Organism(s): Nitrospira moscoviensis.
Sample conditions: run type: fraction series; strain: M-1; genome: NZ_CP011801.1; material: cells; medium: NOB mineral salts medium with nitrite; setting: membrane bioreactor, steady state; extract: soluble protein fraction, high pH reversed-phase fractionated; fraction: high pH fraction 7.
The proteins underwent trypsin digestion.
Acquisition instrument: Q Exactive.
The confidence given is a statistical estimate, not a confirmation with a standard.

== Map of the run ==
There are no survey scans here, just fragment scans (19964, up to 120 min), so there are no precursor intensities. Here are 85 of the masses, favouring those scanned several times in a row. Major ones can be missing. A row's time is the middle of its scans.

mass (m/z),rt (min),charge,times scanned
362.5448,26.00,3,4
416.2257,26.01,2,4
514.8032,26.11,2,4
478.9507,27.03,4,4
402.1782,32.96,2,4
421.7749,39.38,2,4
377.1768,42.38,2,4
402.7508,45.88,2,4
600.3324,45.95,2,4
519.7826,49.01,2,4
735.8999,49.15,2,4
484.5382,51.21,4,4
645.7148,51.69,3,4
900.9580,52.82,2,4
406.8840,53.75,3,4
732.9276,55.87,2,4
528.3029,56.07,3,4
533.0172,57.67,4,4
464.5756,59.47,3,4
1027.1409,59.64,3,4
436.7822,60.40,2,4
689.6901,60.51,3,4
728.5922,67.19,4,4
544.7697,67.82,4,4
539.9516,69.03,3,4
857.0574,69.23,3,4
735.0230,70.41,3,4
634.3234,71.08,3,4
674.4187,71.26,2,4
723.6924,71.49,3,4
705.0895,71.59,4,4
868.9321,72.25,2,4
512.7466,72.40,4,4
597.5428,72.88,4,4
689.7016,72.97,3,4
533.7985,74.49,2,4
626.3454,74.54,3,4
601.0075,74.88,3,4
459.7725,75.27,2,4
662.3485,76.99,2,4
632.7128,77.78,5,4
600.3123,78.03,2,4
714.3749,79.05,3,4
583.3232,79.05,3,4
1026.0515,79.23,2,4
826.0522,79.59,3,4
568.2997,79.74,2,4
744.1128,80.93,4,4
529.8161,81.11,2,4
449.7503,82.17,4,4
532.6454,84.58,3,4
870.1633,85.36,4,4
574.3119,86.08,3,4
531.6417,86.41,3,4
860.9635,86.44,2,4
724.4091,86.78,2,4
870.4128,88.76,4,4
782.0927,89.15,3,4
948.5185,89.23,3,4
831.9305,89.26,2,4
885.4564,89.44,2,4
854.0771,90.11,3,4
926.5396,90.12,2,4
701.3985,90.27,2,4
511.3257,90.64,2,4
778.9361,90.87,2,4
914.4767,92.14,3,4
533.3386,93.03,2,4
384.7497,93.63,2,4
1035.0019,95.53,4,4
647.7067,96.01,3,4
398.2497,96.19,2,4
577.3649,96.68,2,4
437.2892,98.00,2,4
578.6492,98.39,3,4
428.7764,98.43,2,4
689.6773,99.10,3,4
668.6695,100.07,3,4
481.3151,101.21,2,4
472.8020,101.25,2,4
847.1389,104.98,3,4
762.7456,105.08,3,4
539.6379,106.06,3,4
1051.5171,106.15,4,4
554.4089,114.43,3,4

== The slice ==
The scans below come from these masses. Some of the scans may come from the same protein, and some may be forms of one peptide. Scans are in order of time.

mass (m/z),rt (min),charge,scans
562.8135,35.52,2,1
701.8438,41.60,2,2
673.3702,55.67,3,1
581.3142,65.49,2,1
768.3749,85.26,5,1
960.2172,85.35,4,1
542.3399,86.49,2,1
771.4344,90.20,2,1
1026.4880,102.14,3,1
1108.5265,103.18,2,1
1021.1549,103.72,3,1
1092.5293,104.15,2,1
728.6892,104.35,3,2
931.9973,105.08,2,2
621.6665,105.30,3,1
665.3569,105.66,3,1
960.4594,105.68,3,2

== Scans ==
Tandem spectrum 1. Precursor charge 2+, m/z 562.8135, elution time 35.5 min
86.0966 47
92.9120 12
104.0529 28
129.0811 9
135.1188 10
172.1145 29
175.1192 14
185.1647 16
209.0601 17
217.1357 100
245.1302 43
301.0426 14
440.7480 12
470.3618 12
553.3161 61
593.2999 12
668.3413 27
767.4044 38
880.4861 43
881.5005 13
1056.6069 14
Leading candidate: MILVDHQIR, 0.99
Source protein: Putative dCTP deaminase (NITMOv2_3786, A0A0K2GHR9)
Fragment ions: y1 = 175.1192, y4 = 553.3161, y5 = 668.3413, y6 = 767.4044, y7 = 880.4861, y7^2 = 440.7480, b2 = 245.1302, a2 = 217.1357, immonium L/I = 86.0966, immonium M = 104.0529

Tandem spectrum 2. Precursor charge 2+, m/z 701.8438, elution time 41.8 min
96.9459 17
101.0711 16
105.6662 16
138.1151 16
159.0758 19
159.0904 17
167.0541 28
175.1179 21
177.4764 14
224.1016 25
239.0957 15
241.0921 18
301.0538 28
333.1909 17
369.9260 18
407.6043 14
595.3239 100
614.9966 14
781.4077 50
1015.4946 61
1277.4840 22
Leading candidate: ASTQSFWPVSHR, 0.90
Source protein: Uncharacterized protein (NITMOv2_4300, A0A0K2GJ63)
Fragment ions: y1 = 175.1179, y5 = 595.3239, y6 = 781.4077, y8 = 1015.4946, b2 = 159.0758, immonium Q = 101.0711, immonium W = 159.0904

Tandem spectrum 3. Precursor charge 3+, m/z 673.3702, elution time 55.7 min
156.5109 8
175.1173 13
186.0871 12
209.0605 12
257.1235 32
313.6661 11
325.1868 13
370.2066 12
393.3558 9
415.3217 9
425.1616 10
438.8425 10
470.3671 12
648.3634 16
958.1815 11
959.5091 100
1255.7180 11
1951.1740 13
Leading candidate: AGQLLAASPLHPVDTATTVR, 0.90
Source protein: YCII-related domain-containing protein (NITMOv2_0457, A0A0K2G7F8)
Fragment ions: y1 = 175.1173, y6 = 648.3634, y9 = 959.5091, b3 = 257.1235, b4 = 370.2066, b13 = 1255.7180, int(GQ) = 186.0871

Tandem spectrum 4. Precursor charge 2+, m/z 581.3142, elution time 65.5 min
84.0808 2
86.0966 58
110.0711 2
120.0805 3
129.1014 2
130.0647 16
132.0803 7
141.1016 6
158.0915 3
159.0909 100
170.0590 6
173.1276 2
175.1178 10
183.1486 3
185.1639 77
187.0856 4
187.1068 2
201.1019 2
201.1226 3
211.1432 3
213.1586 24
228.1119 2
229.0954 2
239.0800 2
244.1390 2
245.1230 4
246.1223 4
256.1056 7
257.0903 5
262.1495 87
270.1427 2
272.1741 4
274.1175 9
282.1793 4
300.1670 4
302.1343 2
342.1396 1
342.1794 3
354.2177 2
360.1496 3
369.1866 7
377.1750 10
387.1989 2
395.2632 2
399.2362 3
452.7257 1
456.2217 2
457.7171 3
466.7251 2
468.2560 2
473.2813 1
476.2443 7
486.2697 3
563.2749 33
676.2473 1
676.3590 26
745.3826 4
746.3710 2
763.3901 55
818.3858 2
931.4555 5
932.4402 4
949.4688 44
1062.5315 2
Leading candidate: VLWSLSVDSR, 0.99
Source protein: Uncharacterized protein (NITMOv2_3627, A0A0K2GGQ6)
Fragment ions: y1 = 175.1178, y2 = 262.1495, y3 = 377.1750, y4 = 476.2443, y5 = 563.2749, y6 = 676.3590, y7 = 763.3901, y8 = 949.4688, b2 = 213.1586, b3 = 399.2362, b4 = 486.2697, y1-NH3 = 158.0915, y2-H2O = 244.1390, y2-NH3 = 245.1230, y3-NH3 = 360.1496, y7-H2O = 745.3826, y7-NH3 = 746.3710, y8-H2O = 931.4555, y8-NH3 = 932.4402, y8-NH3^2 = 466.7251, b4-H2O = 468.2560, a2 = 185.1639, int(SL-CO) = 173.1276, int(SV) = 187.1068, int(SL) = 201.1226, int(WS-CO) = 246.1223, int(WS-H2O) = 256.1056, int(LW-CO) = 272.1741, int(WS) = 274.1175, int(LW) = 300.1670, int(SVD) = 302.1343, int(LWS) = 387.1989, immonium L/I = 86.0966, immonium W = 159.0909

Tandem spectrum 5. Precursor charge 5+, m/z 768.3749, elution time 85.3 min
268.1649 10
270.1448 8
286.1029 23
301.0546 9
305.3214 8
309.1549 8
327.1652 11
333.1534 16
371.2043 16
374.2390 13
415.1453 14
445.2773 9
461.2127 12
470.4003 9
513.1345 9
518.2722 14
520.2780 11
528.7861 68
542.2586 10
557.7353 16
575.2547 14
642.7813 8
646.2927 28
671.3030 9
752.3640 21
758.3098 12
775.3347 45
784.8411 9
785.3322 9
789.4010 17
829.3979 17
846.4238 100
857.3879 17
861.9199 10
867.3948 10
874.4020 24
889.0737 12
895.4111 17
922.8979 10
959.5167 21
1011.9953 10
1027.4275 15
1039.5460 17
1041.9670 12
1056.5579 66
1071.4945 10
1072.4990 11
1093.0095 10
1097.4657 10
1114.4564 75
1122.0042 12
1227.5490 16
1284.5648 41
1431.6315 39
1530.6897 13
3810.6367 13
Leading candidate: DTSEAETGHAFGHLDFLKEVGDPATGVPIGNTEANLK, 0.90
Source protein: Rubrerythrin (rbr, A0A0K2GJA4)
Fragment ions: y3 = 374.2390, y4 = 445.2773, y7 = 789.4010, y8 = 846.4238, y9 = 959.5167, y10 = 1056.5579, y10^2 = 528.7861, b15^2 = 784.8411, b20^2 = 1093.0095, b23^2 = 1227.5490, y8-NH3 = 829.3979, y10-NH3 = 1039.5460, y10-NH3^2 = 520.2780, b3-H2O = 286.1029, b4-H2O = 415.1453, int(PIG) = 268.1649, int(PAT) = 270.1448, int(PATG) = 327.1652

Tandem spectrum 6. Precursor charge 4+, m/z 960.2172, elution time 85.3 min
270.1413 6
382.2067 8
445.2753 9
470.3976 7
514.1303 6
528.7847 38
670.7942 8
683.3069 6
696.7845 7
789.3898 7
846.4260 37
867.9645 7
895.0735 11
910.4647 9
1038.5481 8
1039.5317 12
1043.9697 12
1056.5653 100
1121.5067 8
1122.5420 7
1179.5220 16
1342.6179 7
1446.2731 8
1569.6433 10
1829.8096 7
Same neutral mass as scan 5, at another charge and at about the same time. Recurring here: that scan's y4, y8, y10 and y10^2.
Leading candidate: DTSEAETGHAFGHLDFLKEVGDPATGVPIGNTEANLK, 0.60; or something unlisted, 0.40
Source protein: Rubrerythrin (rbr, A0A0K2GJA4), if the peptide is right
Fragment ions: y4 = 445.2753, y8 = 846.4260, y10 = 1056.5653, y10^2 = 528.7847, b21^2 = 1121.5067, b26^3 = 895.0735, y10-H2O = 1038.5481, y10-NH3 = 1039.5317, int(PAT) = 270.1413, int(PIGN) = 382.2067

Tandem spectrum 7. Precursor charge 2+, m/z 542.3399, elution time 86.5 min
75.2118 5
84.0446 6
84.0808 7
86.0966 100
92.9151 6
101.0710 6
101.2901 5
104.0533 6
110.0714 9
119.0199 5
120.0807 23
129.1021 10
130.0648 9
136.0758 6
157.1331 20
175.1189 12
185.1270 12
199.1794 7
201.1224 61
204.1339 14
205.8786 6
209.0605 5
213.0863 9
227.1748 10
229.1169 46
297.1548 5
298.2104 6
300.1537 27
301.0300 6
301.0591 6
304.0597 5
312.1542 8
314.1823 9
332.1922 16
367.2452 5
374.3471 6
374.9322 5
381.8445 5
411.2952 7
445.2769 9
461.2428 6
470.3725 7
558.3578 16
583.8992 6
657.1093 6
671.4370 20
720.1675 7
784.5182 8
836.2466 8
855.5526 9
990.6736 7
Leading candidate: DLALLLLQGK, 0.99
Source protein: DNA primase (dnaG, A0A0K2G8I1)
Fragment ions: y2 = 204.1339, y3 = 332.1922, y4 = 445.2769, y5 = 558.3578, y6 = 671.4370, y7 = 784.5182, y8 = 855.5526, b2 = 229.1169, b3 = 300.1537, y1-H2O = 129.1021, y3-H2O = 314.1823, a2 = 201.1224, int(LA-CO) = 157.1331, int(LA) = 185.1270, int(LL-CO) = 199.1794, int(LL) = 227.1748, int(LAL) = 298.2104, int(LALL) = 411.2952, immonium Q-NH3 = 84.0446, immonium K-NH3 = 84.0808, immonium L/I = 86.0966, immonium Q = 101.0710

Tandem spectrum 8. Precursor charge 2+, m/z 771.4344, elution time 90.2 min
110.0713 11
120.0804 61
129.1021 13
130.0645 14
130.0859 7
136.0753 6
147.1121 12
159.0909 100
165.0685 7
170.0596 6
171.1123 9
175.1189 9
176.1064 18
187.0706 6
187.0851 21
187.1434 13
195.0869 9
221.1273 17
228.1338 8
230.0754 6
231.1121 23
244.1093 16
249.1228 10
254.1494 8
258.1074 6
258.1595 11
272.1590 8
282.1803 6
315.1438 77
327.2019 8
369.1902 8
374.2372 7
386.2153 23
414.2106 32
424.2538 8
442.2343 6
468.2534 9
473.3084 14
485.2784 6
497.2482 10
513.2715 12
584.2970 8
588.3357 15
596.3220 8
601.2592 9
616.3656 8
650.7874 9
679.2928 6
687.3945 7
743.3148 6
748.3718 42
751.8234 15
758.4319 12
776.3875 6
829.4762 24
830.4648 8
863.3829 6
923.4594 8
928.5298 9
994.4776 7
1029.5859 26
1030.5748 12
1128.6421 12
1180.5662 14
Leading candidate: AGWVVTVAAVDNLVK, 0.99
Source protein: N-acetyl-gamma-glutamyl-phosphate reductase (argC, A0A0K2GB54)
Fragment ions: y1 = 147.1121, y4 = 473.3084, y5 = 588.3357, y6 = 687.3945, y7 = 758.4319, y8 = 829.4762, y9 = 928.5298, y10 = 1029.5859, y11 = 1128.6421, b3 = 315.1438, b4 = 414.2106, b5 = 513.2715, y1-H2O = 129.1021, y1-NH3 = 130.0859, b6-H2O = 596.3220, a4 = 386.2153, int(TVA-H2O) = 254.1494, int(TVA) = 272.1590, int(NLV) = 327.2019, immonium W = 159.0909

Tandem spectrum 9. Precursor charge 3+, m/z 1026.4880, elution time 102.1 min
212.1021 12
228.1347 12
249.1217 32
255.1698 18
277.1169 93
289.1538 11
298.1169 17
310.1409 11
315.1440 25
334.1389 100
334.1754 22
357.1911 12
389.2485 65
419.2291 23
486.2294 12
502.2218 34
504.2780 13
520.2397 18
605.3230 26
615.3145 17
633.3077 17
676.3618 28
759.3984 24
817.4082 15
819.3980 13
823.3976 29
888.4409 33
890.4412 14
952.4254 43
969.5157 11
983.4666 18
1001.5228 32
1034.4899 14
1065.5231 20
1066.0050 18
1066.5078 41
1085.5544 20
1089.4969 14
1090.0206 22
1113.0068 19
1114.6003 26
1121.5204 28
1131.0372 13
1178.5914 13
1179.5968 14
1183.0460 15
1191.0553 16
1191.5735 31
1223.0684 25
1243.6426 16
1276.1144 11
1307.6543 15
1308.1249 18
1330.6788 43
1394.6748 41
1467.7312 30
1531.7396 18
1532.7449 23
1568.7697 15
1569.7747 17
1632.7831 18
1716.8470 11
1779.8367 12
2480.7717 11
Leading candidate: SVFEGLWQTSYFTHSELIEM(ox)ATDTLR, 0.99
Source protein: Uncharacterized protein (NITMOv2_3627, A0A0K2GGQ6)
Fragment ions: y3 = 389.2485, y4 = 504.2780, y5 = 605.3230, y6 = 676.3618, y7 = 823.3976, y8 = 952.4254, y9 = 1065.5231, y10 = 1178.5914, y11 = 1307.6543, y12 = 1394.6748, y13 = 1531.7396, y14 = 1632.7831, y15 = 1779.8367, y15^2 = 890.4412, y18^2 = 1066.0050, y20^2 = 1223.0684, y22^2 = 1308.1249, b3 = 334.1754, b5 = 520.2397, b7 = 819.3980, y7-CH4SO = 759.3984, y8-CH4SO = 888.4409, y9-CH4SO = 1001.5228, y11-CH4SO = 1243.6426, y12-CH4SO = 1330.6788, y19-NH3^2 = 1121.5204, b5-H2O = 502.2218, b6-H2O = 615.3145, int(FEG) = 334.1389, int(GLW) = 357.1911, y18^2 isotope = 1066.5078, y10 isotope = 1179.5968, y13 isotope = 1532.7449

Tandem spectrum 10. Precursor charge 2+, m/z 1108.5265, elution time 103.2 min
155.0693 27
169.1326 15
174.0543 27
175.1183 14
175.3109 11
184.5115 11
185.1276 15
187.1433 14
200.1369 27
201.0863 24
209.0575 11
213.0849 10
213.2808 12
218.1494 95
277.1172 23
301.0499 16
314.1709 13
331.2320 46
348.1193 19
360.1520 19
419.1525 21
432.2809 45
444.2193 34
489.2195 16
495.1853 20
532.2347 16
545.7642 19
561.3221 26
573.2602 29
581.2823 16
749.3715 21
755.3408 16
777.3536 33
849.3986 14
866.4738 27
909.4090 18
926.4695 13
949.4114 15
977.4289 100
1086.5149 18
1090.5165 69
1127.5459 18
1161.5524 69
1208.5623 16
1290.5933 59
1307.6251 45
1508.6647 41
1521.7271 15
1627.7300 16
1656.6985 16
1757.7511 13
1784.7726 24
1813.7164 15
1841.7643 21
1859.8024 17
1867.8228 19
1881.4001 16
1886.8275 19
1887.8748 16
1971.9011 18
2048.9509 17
Leading candidate: TARDEGFAELAEW(diox)FETLAK, 0.90
Source protein: Rubrerythrin (rbr, A0A0K2GJA4)
Fragment ions: y2 = 218.1494, y3 = 331.2320, y4 = 432.2809, y5 = 561.3221, y7 = 926.4695, y16 = 1887.8748, b4 = 444.2193, b5 = 573.2602, b7 = 777.3536, b9 = 977.4289, b9^2 = 489.2195, b10 = 1090.5165, b10^2 = 545.7642, b11 = 1161.5524, b11^2 = 581.2823, b12 = 1290.5933, b13 = 1508.6647, b15 = 1784.7726, y2-H2O = 200.1369, b16-H2O = 1867.8228, int(LA) = 185.1276, int(AE) = 201.0863, int(FE) = 277.1172, int(AEL) = 314.1709, int(EW(diox)) = 348.1193, int(AEW(diox)) = 419.1525, int(EW(diox)F) = 495.1853

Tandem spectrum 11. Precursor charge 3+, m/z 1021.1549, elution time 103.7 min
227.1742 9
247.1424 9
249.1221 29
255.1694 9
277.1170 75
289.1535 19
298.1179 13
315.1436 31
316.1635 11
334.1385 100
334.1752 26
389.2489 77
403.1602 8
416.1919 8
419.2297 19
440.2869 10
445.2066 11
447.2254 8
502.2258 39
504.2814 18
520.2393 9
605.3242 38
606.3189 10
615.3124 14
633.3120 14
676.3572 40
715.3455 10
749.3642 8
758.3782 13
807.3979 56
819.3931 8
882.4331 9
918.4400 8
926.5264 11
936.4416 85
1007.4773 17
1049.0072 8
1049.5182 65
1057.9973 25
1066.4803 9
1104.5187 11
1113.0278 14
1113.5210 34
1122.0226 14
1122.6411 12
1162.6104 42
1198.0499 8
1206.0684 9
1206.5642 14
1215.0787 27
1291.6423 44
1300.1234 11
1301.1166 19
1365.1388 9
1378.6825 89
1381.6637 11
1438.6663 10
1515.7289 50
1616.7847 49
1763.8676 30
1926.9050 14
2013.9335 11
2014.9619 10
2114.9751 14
Relative to scan 9, this peptide measures about 16.00 Da lighter. Shared peaks include scan 9's b3, b5, b7, y3, y4, y5 and y6. Moved by the same mass: that scan's y7 to 807.3979, y8 to 936.4416, y9 to 1049.5182, y10 to 1162.6104, y11 to 1291.6423.
Leading candidate: SVFEGLWQTSYFTHSELIEMATDTLR, 0.99
Source protein: Uncharacterized protein (NITMOv2_3627, A0A0K2GGQ6)
Fragment ions: y3 = 389.2489, y4 = 504.2814, y5 = 605.3242, y6 = 676.3572, y7 = 807.3979, y8 = 936.4416, y9 = 1049.5182, y10 = 1162.6104, y11 = 1291.6423, y12 = 1378.6825, y13 = 1515.7289, y13^2 = 758.3782, y14 = 1616.7847, y15 = 1763.8676, y15^2 = 882.4331, y16 = 1926.9050, y17 = 2013.9335, y17^2 = 1007.4773, y18 = 2114.9751, y18^2 = 1057.9973, y19^2 = 1122.0226, y20^2 = 1215.0787, y22^2 = 1300.1234, b3 = 334.1752, b5 = 520.2393, b6 = 633.3120, b7 = 819.3931, y8-H2O = 918.4400, y13-H2O^2 = 749.3642, y18-H2O^2 = 1049.0072, y19-H2O^2 = 1113.0278, y19-NH3^2 = 1113.5210, y20-H2O^2 = 1206.0684, y20-NH3^2 = 1206.5642, b3-H2O = 316.1635, b4-H2O = 445.2066, b5-H2O = 502.2258, b6-H2O = 615.3124, int(LI) = 227.1742, int(VF) = 247.1424, int(FT) = 249.1221, int(FE) = 277.1170, int(WQ) = 315.1436, int(FEG) = 334.1385, int(WQT) = 416.1919

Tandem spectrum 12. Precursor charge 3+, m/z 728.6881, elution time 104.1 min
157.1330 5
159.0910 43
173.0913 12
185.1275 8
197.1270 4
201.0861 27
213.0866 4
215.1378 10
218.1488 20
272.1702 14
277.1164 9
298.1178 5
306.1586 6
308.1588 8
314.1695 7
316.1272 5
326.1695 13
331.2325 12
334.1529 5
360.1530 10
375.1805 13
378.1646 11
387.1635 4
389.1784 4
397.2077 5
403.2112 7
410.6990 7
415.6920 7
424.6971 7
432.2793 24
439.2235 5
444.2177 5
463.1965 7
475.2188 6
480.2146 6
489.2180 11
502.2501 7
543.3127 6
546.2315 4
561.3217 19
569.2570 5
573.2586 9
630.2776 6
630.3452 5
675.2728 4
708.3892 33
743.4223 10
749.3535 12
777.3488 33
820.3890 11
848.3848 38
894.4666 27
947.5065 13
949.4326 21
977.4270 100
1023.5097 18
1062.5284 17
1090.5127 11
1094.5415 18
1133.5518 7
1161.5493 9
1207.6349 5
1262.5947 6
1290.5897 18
Against scan 10, the neutral mass is about 32.00 Da lighter. Recurring here: that scan's b9^2, b10, b11, b12, y2, y3, y4 and y5. Moved by the same mass: scan 10's y7 to 894.4666.
Leading candidate: TARDEGFAELAEWFETLAK, 0.99
Source protein: Rubrerythrin (rbr, A0A0K2GJA4)
Fragment ions: y2 = 218.1488, y3 = 331.2325, y4 = 432.2793, y5 = 561.3217, y6 = 708.3892, y7 = 894.4666, y8 = 1023.5097, y9 = 1094.5415, y10 = 1207.6349, b2 = 173.0913, b4 = 444.2177, b5 = 573.2586, b6 = 630.2776, b7 = 777.3488, b7^2 = 389.1784, b8 = 848.3848, b8^2 = 424.6971, b9 = 977.4270, b9^2 = 489.2180, b10 = 1090.5127, b11 = 1161.5493, b12 = 1290.5897, y5-H2O = 543.3127, y7-NH3^2 = 439.2235, b8-H2O^2 = 415.6920, b9-H2O^2 = 480.2146, a7 = 749.3535, a8 = 820.3890, a9 = 949.4326, a11 = 1133.5518, a12 = 1262.5947, int(LA-CO) = 157.1330, int(LA) = 185.1275, int(TL-H2O) = 197.1270, int(AE) = 201.0861, int(TL) = 215.1378, int(FE) = 277.1164, int(EW-H2O) = 298.1178, int(WF-CO) = 306.1586, int(AEL) = 314.1695, int(EW) = 316.1272, int(WF) = 334.1529, int(FET-H2O) = 360.1530, int(FET) = 378.1646, int(AEW) = 387.1635, int(EWF) = 463.1965, immonium W = 159.0910

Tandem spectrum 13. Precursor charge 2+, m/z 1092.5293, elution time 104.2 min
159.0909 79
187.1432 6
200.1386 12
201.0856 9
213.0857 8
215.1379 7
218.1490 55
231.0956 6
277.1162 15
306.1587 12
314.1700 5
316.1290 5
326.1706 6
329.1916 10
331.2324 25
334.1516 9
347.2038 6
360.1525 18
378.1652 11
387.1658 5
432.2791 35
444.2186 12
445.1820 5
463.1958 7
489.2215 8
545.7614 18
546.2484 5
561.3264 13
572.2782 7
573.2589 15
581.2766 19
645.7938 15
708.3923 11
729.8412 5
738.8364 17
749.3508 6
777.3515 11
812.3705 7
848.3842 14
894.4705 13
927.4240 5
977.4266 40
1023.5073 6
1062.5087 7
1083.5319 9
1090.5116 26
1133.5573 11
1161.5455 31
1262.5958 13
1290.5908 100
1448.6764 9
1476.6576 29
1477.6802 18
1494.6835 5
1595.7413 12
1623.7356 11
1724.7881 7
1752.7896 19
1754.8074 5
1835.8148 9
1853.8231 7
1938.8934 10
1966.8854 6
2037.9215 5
Same neutral mass as scan 12, in a different charge state and at about the same time. Recurring here: that scan's b12, y2, y3, y4, y5, y6, y7 and y8.
Leading candidate: TARDEGFAELAEWFETLAK, 0.99
Source protein: Rubrerythrin (rbr, A0A0K2GJA4)
Fragment ions: y2 = 218.1490, y3 = 331.2324, y4 = 432.2791, y5 = 561.3264, y6 = 708.3923, y7 = 894.4705, y8 = 1023.5073, b3 = 329.1916, b4 = 444.2186, b5 = 573.2589, b7 = 777.3515, b8 = 848.3842, b9 = 977.4266, b9^2 = 489.2215, b10 = 1090.5116, b10^2 = 545.7614, b11 = 1161.5455, b11^2 = 581.2766, b12 = 1290.5908, b12^2 = 645.7938, b13 = 1476.6576, b13^2 = 738.8364, b14 = 1623.7356, b14^2 = 812.3705, b15 = 1752.7896, b16 = 1853.8231, b16^2 = 927.4240, y2-H2O = 200.1386, b11-H2O^2 = 572.2782, b13-H2O^2 = 729.8412, b16-H2O = 1835.8148, a7 = 749.3508, a11 = 1133.5573, a12 = 1262.5958, a13 = 1448.6764, a14 = 1595.7413, a15 = 1724.7881, parent-H2O^2 = 1083.5319, int(TL-CO) = 187.1432, int(AE) = 201.0856, int(ET-H2O) = 213.0857, int(TL) = 215.1379, int(ET) = 231.0956, int(FE) = 277.1162, int(WF-CO) = 306.1587, int(AEL) = 314.1700, int(EW) = 316.1290, int(WF) = 334.1516, int(FET-H2O) = 360.1525, int(FET) = 378.1652, int(AEW) = 387.1658, int(EWF-H2O) = 445.1820, int(EWF) = 463.1958, immonium W = 159.0909

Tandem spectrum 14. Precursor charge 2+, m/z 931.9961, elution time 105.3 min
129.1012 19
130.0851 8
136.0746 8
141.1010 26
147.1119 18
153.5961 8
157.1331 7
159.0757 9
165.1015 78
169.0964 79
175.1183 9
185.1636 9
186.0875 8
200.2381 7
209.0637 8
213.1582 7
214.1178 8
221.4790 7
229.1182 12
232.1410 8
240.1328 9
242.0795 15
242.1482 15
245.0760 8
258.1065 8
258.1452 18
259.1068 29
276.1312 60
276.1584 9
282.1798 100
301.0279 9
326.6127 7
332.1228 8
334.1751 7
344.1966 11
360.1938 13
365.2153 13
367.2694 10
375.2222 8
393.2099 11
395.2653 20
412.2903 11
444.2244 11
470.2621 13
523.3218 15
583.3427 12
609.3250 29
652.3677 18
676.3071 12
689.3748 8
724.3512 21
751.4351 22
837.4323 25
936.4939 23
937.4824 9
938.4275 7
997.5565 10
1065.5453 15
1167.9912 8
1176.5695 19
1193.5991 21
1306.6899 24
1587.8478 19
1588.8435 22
Leading candidate: FQPALLQEVIDSFVEK, 0.99
Source protein: Uncharacterized protein (NITMOv2_3627, A0A0K2GGQ6)
Fragment ions: y1 = 147.1119, y2 = 276.1584, y3 = 375.2222, y5 = 609.3250, y6 = 724.3512, y7 = 837.4323, y8 = 936.4939, y9 = 1065.5453, y10 = 1193.5991, y11 = 1306.6899, b2 = 276.1312, b4 = 444.2244, b14 = 1587.8478, y1-H2O = 129.1012, y1-NH3 = 130.0851, y2-H2O = 258.1452, y10-NH3 = 1176.5695, b2-NH3 = 259.1068, int(PAL) = 282.1798, int(SFV) = 334.1751, int(PALL) = 395.2653, int(LQEV) = 470.2621, int(PALLQ) = 523.3218, int(PALLQE) = 652.3677, b14 isotope = 1588.8435

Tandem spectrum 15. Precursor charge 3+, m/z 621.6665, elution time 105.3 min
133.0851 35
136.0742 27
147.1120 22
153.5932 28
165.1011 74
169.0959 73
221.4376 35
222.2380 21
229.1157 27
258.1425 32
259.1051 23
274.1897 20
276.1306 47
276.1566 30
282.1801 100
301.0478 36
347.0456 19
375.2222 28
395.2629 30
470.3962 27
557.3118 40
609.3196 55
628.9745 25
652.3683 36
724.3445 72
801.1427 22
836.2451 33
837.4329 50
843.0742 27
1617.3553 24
The same neutral mass as scan 14, at another charge and at about the same time. Recurring here: scan 14's b2, y1, y2, y3, y5, y6 and y7.
Leading candidate: FQPALLQEVIDSFVEK, 0.99
Source protein: Uncharacterized protein (NITMOv2_3627, A0A0K2GGQ6)
Fragment ions: y1 = 147.1120, y2 = 276.1566, y3 = 375.2222, y5 = 609.3196, y6 = 724.3445, y7 = 837.4329, b2 = 276.1306, b5 = 557.3118, y2-H2O = 258.1425, b2-NH3 = 259.1051, int(PAL) = 282.1801, int(PALL) = 395.2629

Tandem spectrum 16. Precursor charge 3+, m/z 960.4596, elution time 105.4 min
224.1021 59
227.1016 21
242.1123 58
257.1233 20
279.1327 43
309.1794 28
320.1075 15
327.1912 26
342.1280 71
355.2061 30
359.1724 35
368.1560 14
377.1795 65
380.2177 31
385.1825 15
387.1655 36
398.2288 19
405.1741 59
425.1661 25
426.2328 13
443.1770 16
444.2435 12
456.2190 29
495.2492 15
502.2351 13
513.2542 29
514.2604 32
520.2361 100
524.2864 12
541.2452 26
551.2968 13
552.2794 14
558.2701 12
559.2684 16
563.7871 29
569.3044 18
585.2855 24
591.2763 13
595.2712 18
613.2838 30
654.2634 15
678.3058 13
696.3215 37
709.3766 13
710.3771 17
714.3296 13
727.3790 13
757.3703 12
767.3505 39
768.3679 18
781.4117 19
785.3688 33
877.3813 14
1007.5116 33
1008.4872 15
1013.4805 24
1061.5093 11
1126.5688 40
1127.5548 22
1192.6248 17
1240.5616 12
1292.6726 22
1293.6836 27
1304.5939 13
Leading candidate: GAAGQAIQAMNLMM(ox)GLPEDTGLTAPGSYP via the M+1 peak, 0.60; or GAAGQAIQAMNLM(ox)MGLPEDTGLTAPGSYP via the M+1 peak, 0.30
The doubt is over which residue is modified.
Source protein: N-acetyl-gamma-glutamyl-phosphate reductase (argC, A0A0K2GB54)
Fragment ions under the best match: y2 = 279.1327, y5 = 520.2361, y6 = 591.2763, y13 = 1304.5939, b4 = 257.1233, b5 = 385.1825, b6 = 456.2190, b7 = 569.3044, b11 = 1013.4805, b12 = 1126.5688, y4-H2O = 405.1741, y5-H2O = 502.2351, b5-NH3 = 368.1560, b7-H2O = 551.2968, b7-NH3 = 552.2794, int(PGS-H2O) = 224.1021, int(PGS) = 242.1123, int(PED) = 342.1280, int(MNL) = 359.1724, int(PEDT) = 443.1770, int(PEDTGL) = 613.2838

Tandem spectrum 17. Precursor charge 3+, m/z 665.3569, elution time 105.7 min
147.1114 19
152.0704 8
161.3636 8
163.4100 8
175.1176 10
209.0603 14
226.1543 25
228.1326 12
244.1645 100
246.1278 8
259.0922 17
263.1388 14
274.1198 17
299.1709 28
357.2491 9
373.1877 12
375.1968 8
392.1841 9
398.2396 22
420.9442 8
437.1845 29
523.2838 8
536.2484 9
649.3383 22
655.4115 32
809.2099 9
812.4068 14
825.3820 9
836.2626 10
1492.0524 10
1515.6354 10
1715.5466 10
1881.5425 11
Leading candidate: YLC(cam)LVYVEEAVLNAIPK, 0.90
Source protein: YCII-related domain-containing protein (NITMOv2_0457, A0A0K2G7F8)
Fragment ions: y1 = 147.1114, y2 = 244.1645, y3 = 357.2491, y6 = 655.4115, b3 = 437.1845, b5 = 649.3383, b6 = 812.4068, y2-H2O = 226.1543, int(LN) = 228.1326, int(LC(cam)-CO) = 246.1278, int(EE) = 259.0922, int(VY) = 263.1388, int(LC(cam)) = 274.1198, int(LNA) = 299.1709, int(C(cam)LV) = 373.1877, int(YVE) = 392.1841, int(AVLN) = 398.2396

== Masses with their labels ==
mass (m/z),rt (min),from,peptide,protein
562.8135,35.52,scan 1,MILVDHQIR,Putative dCTP deaminase (A0A0K2GHR9)
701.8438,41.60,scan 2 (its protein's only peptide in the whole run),ASTQSFWPVSHR,Uncharacterized protein (A0A0K2GJ63) (rests on one peptide)
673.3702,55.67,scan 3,AGQLLAASPLHPVDTATTVR,YCII-related domain-containing protein (A0A0K2G7F8)
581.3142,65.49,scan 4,VLWSLSVDSR,Uncharacterized protein (A0A0K2GGQ6)
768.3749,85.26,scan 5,DTSEAETGHAFGHLDFLKEVGDPATGVPIGNTEANLK,rbr
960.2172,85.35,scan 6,DTSEAETGHAFGHLDFLKEVGDPATGVPIGNTEANLK (uncertain),"rbr, if the peptide is right"
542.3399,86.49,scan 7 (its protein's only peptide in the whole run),DLALLLLQGK,dnaG (rests on one peptide)
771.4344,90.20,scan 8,AGWVVTVAAVDNLVK,argC
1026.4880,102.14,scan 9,SVFEGLWQTSYFTHSELIEM(ox)ATDTLR,Uncharacterized protein (A0A0K2GGQ6)
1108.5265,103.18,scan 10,TARDEGFAELAEW(diox)FETLAK,rbr
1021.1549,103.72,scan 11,SVFEGLWQTSYFTHSELIEMATDTLR,Uncharacterized protein (A0A0K2GGQ6)
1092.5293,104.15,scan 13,TARDEGFAELAEWFETLAK,rbr
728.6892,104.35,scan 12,TARDEGFAELAEWFETLAK,rbr
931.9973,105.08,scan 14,FQPALLQEVIDSFVEK,Uncharacterized protein (A0A0K2GGQ6)
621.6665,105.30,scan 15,FQPALLQEVIDSFVEK,Uncharacterized protein (A0A0K2GGQ6)
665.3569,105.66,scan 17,YLC(cam)LVYVEEAVLNAIPK,YCII-related domain-containing protein (A0A0K2G7F8)
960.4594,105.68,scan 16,GAAGQAIQAMNLMM(ox)GLPEDTGLTAPGSYP via the M+1 peak (site uncertain),argC

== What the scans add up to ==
- Scans 3 and 17: 2 peptides of YCII-related domain-containing protein (NITMOv2_0457, A0A0K2G7F8). These scans cover residues 3-19 and 39-58 of its 119 residues.
- Scans 4, 9, 11, 14 and 15: 3 peptides of Uncharacterized protein (NITMOv2_3627, A0A0K2GGQ6). These scans cover residues 5-20, 182-191 and 224-249 of its 332 residues.
- Scans 5, 10, 12 and 13: 2 peptides of Rubrerythrin (rbr, A0A0K2GJA4). These scans cover residues 49-85 and 105-123 of its 141 residues. Scan 6 may belong here too.
- Scans 8 and 16: 2 peptides of N-acetyl-gamma-glutamyl-phosphate reductase (argC, A0A0K2GB54). These scans cover residues 306-349 of its 349 residues.